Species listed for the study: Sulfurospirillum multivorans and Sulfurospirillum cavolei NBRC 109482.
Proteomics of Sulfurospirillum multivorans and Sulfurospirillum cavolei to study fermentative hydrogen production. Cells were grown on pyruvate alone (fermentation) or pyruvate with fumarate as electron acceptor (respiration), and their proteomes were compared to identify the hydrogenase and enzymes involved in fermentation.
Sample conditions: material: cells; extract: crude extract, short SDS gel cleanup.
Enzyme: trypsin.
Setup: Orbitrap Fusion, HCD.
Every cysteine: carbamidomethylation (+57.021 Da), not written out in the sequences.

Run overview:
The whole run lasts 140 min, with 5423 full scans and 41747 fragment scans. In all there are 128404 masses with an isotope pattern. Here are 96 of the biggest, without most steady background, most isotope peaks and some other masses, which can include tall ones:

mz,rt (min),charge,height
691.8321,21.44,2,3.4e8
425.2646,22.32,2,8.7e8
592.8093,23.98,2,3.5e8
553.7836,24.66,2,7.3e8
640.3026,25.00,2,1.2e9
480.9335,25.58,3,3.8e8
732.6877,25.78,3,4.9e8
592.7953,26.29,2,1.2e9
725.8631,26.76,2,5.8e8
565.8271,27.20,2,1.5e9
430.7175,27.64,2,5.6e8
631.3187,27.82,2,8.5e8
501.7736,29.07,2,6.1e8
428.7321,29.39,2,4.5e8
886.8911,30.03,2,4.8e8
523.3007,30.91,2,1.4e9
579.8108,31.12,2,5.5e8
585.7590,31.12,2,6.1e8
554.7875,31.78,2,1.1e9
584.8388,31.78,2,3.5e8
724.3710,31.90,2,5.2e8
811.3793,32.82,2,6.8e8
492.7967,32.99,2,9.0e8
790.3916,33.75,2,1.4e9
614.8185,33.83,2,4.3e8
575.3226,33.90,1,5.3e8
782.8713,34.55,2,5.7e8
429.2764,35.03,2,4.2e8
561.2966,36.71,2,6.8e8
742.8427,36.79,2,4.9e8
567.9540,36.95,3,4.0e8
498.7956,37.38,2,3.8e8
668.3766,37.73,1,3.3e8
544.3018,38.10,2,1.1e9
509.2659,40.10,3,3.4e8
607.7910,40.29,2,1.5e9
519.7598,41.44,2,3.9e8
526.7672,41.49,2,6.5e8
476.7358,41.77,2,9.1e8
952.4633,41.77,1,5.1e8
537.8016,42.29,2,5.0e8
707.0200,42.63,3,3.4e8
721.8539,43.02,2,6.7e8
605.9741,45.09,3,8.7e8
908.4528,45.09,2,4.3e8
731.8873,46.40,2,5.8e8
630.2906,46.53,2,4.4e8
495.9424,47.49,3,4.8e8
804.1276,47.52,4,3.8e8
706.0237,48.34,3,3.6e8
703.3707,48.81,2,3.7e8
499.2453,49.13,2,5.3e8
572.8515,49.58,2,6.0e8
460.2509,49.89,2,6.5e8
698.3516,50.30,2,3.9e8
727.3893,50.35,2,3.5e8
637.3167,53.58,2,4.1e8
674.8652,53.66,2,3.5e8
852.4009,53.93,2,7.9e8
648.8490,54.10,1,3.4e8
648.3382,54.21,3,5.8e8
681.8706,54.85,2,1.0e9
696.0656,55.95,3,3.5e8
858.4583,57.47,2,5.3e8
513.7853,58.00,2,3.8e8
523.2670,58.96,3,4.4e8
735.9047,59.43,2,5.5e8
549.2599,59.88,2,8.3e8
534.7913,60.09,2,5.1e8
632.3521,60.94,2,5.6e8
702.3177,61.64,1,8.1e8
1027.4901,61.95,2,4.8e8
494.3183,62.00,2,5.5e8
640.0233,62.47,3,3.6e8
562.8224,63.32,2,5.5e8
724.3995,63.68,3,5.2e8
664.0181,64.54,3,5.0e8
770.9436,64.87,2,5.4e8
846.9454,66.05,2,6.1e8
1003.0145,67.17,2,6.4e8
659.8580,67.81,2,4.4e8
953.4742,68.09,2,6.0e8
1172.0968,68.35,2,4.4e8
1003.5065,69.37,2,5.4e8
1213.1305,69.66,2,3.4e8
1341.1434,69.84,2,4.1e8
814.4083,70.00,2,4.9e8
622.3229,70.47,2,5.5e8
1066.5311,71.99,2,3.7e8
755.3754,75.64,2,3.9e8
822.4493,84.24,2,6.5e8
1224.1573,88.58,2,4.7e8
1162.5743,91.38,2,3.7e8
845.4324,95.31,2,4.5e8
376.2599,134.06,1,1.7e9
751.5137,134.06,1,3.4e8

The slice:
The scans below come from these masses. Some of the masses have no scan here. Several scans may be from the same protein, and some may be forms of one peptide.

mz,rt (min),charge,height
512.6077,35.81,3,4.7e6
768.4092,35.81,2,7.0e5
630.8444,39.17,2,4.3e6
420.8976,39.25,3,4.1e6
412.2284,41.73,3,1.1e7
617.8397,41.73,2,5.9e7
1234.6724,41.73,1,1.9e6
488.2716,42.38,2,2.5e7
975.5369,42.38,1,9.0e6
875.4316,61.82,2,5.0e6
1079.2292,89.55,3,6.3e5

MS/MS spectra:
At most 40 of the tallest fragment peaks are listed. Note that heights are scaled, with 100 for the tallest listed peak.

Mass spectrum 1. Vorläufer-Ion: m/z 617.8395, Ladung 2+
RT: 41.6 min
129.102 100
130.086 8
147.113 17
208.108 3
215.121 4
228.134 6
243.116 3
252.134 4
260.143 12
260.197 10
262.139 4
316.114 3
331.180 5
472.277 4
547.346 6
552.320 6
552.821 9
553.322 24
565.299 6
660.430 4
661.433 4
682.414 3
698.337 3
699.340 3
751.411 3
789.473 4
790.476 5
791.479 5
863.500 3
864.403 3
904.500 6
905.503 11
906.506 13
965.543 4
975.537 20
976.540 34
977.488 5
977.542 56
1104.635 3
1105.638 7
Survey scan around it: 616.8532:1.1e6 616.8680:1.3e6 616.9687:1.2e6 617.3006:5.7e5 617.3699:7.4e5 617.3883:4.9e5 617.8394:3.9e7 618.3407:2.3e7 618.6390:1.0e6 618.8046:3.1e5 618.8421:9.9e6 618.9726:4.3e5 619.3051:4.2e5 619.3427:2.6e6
Likeliest peptide: MKADEISSIIK, probability 99%
Source protein: ATP synthase subunit alpha (atpA, A0AA86AK57)
Ions assigned:
  129.102 y(1)-H2O+
  975.537 y(9)+
  147.113 y(1)+
  260.143 b(2)+
  260.197 y(2)+
  130.086 y(1)-NH3+
  904.500 y(8)+
  547.346 y(5)+
  552.320 y(10)++
  331.180 b(3)+
  660.430 y(6)+
  789.473 y(7)+
  243.116 b(2)-NH3+
  316.114 int(ADE)

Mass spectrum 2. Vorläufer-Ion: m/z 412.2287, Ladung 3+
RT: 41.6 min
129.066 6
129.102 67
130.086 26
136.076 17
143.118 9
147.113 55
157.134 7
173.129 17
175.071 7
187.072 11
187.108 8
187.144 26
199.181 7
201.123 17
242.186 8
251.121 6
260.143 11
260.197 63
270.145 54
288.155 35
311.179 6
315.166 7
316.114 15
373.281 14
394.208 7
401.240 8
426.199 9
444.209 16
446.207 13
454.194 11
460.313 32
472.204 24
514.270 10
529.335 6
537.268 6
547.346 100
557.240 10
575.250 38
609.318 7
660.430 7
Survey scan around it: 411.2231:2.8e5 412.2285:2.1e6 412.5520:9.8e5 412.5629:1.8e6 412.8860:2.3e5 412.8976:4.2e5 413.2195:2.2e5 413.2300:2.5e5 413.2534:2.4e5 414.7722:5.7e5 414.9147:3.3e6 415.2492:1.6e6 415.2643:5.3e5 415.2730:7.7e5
The same neutral mass as scan 1, at another charge and at about the same time. Recurring here: that scan's b(2)+, y(1)+, y(2)+, y(5)+ and y(6)+.
Likeliest peptide: MKADEISSIIK, probability 99%
Source protein: ATP synthase subunit alpha (atpA, A0AA86AK57)
Ions assigned:
  547.346 y(5)+
  129.102 y(1)-H2O+
  260.197 y(2)+
  147.113 y(1)+
  270.145 int(ISS-H2O)
  575.250 b(5)+
  288.155 int(ISS)
  460.313 y(4)+
  187.144 y(3)++
  130.086 y(1)-NH3+
  173.129 int(IS-CO)
  201.123 int(IS)
  444.209 int(KADE)
  316.114 int(ADE)
  373.281 y(3)+
  446.207 b(4)+
  187.072 int(AD)
  260.143 b(2)+
  557.240 b(5)-H2O+
  242.186 y(2)-H2O+
  401.240 int(ISSI)
  315.166 int(KAD)
  175.071 int(SS)
  660.430 y(6)+
  529.335 y(5)-H2O+

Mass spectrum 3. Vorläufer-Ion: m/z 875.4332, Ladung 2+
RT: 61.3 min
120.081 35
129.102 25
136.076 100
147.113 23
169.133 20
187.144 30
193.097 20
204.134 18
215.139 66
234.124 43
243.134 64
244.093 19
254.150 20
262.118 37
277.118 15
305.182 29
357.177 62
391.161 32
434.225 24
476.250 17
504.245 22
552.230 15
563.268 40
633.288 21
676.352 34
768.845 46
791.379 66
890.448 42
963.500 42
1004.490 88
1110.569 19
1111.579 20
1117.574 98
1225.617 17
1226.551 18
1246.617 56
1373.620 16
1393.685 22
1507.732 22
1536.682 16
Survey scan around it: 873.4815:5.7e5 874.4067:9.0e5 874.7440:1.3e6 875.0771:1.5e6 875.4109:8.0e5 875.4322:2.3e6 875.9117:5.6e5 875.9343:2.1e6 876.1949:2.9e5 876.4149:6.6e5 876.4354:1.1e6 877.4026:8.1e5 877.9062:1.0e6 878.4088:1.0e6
Likeliest peptide: IENFELNVDIEETGK, probability 99%
Source protein: ATP synthase subunit alpha (atpA, A0AA86AK57)
Ions assigned:
  1117.574 y(10)+
  1004.490 y(9)+
  791.379 y(7)+
  215.139 a(2)+
  243.134 b(2)+
  357.177 b(3)+
  1246.617 y(11)+
  234.124 int(NF-CO)
  890.448 y(8)+
  563.268 y(5)+
  262.118 int(NF)
  120.081 immonium F
  676.352 y(6)+
  391.161 int(ENF)
  305.182 y(3)+
  129.102 y(1)-H2O+
  434.225 y(4)+
  147.113 y(1)+
  504.245 b(4)+
  1393.685 y(12)+
  1507.732 y(13)+
  633.288 b(5)+
  244.093 int(EN)
  204.134 y(2)+
  476.250 a(4)+
  277.118 int(FE)

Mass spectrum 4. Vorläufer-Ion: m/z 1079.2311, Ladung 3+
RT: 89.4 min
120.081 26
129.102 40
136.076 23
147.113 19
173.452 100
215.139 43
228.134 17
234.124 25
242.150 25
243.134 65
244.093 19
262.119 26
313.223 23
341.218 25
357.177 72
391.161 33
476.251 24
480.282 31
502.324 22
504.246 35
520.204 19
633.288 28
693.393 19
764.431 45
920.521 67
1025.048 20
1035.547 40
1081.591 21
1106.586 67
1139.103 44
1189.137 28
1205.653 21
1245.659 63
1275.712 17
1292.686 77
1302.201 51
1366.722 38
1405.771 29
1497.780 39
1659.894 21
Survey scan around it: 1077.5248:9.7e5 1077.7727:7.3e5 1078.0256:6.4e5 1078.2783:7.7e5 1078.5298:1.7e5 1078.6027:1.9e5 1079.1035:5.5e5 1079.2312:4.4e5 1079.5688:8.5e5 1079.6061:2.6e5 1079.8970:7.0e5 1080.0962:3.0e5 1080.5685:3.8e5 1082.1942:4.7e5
Relative to scan 3, the neutral mass is about 1485.82 Da heavier. Shared peaks include that scan's b(2)+, b(3)+, b(4)+, b(5)+ and y(1)+.
Likeliest peptide: IENFELNVDIEETGKVISVADGVANVYGLK, probability 99%
Source protein: ATP synthase subunit alpha (atpA, A0AA86AK57)
Ions assigned:
  1292.686 y(13)+
  357.177 b(3)+
  920.521 y(9)+
  1106.586 y(11)+
  243.134 b(2)+
  1245.659 y(24)++
  1302.201 y(25)++
  764.431 y(7)+
  1139.103 y(22)++
  215.139 a(2)+
  129.102 y(1)-H2O+
  1035.547 y(10)+
  1366.722 y(26)++
  504.246 b(4)+
  391.161 int(ENF)
  480.282 y(4)+
  1405.771 y(14)+
  633.288 b(5)+
  262.119 int(NF)
  120.081 immonium F
  234.124 int(NF-CO)
  476.251 a(4)+
  136.076 immonium Y
  1081.591 y(21)++
  1205.653 y(12)+
  1025.048 y(20)++
  244.093 int(EN)
  693.393 y(6)+
  147.113 y(1)+
  520.204 int(ENFE)
  228.134 int(LN)

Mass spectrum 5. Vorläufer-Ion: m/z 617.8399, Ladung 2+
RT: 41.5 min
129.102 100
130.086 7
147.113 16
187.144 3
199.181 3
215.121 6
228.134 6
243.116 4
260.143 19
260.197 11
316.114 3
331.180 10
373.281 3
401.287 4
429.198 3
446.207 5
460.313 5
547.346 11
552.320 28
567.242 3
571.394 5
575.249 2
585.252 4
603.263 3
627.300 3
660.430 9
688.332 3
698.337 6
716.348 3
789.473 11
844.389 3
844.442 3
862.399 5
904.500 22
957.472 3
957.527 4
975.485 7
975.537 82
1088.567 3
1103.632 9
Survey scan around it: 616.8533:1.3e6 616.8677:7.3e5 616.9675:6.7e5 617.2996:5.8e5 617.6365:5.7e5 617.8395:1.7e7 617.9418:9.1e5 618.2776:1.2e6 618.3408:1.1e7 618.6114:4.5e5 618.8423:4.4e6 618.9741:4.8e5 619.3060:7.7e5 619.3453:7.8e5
Same precursor as scan 1 and at about the same time. Recurring here: that scan's y(1)+, y(2)+, y(5)+, y(6)+, y(7)+, y(8)+, y(9)+ and y(10)++.
Likeliest peptide: MKADEISSIIK, probability 99%
Source protein: ATP synthase subunit alpha (atpA, A0AA86AK57)
Ions assigned:
  129.102 y(1)-H2O+
  975.537 y(9)+
  552.320 y(10)++
  904.500 y(8)+
  260.143 b(2)+
  147.113 y(1)+
  260.197 y(2)+
  547.346 y(5)+
  789.473 y(7)+
  331.180 b(3)+
  660.430 y(6)+
  1103.632 y(10)+
  130.086 y(1)-NH3+
  975.485 b(9)+
  862.399 b(8)+
  460.313 y(4)+
  446.207 b(4)+
  243.116 b(2)-NH3+
  957.527 y(9)-H2O+
  1088.567 b(10)+
  429.198 int(ADEI)
  316.114 int(ADE)
  957.472 b(9)-H2O+
  373.281 y(3)+
  688.332 b(6)+
  844.389 b(8)-H2O+
  575.249 b(5)+

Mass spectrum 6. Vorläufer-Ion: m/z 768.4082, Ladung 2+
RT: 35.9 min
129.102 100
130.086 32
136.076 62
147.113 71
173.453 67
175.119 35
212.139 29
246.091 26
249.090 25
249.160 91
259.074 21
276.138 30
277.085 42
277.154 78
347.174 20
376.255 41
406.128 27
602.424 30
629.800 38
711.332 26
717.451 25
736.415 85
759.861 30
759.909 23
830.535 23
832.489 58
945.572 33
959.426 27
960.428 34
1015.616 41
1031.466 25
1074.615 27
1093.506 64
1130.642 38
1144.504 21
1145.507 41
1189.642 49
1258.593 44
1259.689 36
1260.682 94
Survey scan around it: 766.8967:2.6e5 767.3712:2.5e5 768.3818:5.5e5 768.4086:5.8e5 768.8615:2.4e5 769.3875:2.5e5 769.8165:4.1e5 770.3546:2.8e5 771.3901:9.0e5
Likeliest peptide: M[Oxidation]KADEISSIIKER, probability 99%
Source protein: ATP synthase subunit alpha (atpA, A0AA86AK57)
Ions assigned:
  1260.682 y(11)+
  832.489 y(7)+
  1189.642 y(10)+
  175.119 y(1)+
  945.572 y(8)+
  276.138 b(2)+
  212.139 b(2)-CH4SO+
  1074.615 y(9)+
  347.174 b(3)+

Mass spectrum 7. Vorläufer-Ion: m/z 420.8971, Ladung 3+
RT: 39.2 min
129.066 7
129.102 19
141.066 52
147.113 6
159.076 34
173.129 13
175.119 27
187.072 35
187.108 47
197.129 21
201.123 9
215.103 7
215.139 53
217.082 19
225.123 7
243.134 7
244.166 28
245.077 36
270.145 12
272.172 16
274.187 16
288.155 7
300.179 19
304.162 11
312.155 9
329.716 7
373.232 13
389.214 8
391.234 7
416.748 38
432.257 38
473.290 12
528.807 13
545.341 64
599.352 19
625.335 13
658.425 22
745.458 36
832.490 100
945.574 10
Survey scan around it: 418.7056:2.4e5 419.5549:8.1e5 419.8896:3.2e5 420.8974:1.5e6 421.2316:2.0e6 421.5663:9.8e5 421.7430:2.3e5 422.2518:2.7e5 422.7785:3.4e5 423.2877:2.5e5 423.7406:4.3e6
Relative to scan 6, this peptide measures about 275.13 Da lighter. Shared peaks include scan 6's y(1)+, y(7)+ and y(8)+.
Likeliest peptide: ADEISSIIKER, probability 99%
Source protein: ATP synthase subunit alpha (atpA, A0AA86AK57)
Ions assigned:
  832.490 y(7)+
  545.341 y(4)+
  215.139 int(EI-CO)
  432.257 y(3)+
  416.748 y(7)++
  245.077 int(DE)
  745.458 y(6)+
  187.072 b(2)+
  159.076 a(2)+
  175.119 y(1)+
  658.425 y(5)+
  217.082 int(DE-CO)
  528.807 y(9)-H2O++
  373.232 y(6)++
  173.129 int(IS-CO)
  473.290 y(8)++
  270.145 int(ISS-H2O)
  304.162 y(2)+
  945.574 y(8)+
  201.123 int(IS)
  225.123 int(EI-H2O)
  243.134 int(EI)
  329.716 y(5)++
  288.155 int(ISS)

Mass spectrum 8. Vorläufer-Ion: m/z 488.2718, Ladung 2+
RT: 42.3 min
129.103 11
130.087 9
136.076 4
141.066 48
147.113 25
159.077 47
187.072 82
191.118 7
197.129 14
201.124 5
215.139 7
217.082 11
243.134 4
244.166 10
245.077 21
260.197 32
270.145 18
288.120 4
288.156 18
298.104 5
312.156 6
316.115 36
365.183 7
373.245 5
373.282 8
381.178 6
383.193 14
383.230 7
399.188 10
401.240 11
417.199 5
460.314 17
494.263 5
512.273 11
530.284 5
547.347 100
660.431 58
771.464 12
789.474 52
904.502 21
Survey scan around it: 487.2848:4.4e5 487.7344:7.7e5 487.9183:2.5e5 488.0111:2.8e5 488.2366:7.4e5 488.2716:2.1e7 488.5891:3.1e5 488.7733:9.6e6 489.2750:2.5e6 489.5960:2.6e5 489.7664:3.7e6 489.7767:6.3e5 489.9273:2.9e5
Against scan 2, this peptide measures about 259.14 Da lighter. Recurring here: that scan's y(1)+, y(2)+, y(3)+, y(4)+, y(5)+ and y(6)+. Moved by the same mass: scan 2's b(4)+ to 187.072 (b(2)+ here), b(5)+ to 316.115 (b(3)+ here).
Likeliest peptide: ADEISSIIK, probability 99%
Source protein: ATP synthase subunit alpha (atpA, A0AA86AK57)
Ions assigned:
  547.347 y(5)+
  187.072 b(2)+
  660.431 y(6)+
  789.474 y(7)+
  159.077 a(2)+
  316.115 b(3)+
  260.197 y(2)+
  147.113 y(1)+
  904.502 y(8)+
  245.077 int(DE)
  270.145 int(ISS-H2O)
  288.156 int(ISS)
  460.314 y(4)+
  771.464 y(7)-H2O+
  129.103 y(1)-H2O+
  401.240 int(ISSI)
  217.082 int(DE-CO)
  130.087 y(1)-NH3+
  373.282 y(3)+
  215.139 int(EI-CO)
  298.104 b(3)-H2O+
  201.124 int(IS)
  417.199 int(EISS)
  243.134 int(EI)
  288.120 a(3)+

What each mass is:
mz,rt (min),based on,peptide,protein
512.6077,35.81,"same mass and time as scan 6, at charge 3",M[Oxidation]KADEISSIIKER,atpA
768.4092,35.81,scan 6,M[Oxidation]KADEISSIIKER,atpA
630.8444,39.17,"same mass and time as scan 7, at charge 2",ADEISSIIKER,atpA
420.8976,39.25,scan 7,ADEISSIIKER,atpA
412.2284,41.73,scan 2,MKADEISSIIK,atpA
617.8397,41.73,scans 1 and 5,MKADEISSIIK,atpA
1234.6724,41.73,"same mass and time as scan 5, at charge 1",MKADEISSIIK,atpA
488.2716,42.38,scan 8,ADEISSIIK,atpA
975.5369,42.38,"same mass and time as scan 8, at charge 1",ADEISSIIK,atpA
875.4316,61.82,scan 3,IENFELNVDIEETGK,atpA
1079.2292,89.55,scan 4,IENFELNVDIEETGKVISVADGVANVYGLK,atpA

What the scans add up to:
- Scans 1, 2, 3, 4, 5, 6, 7 and 8: 6 peptides of ATP synthase subunit alpha (atpA, A0AA86AK57). These scans cover residues 5-47 of its 505 residues.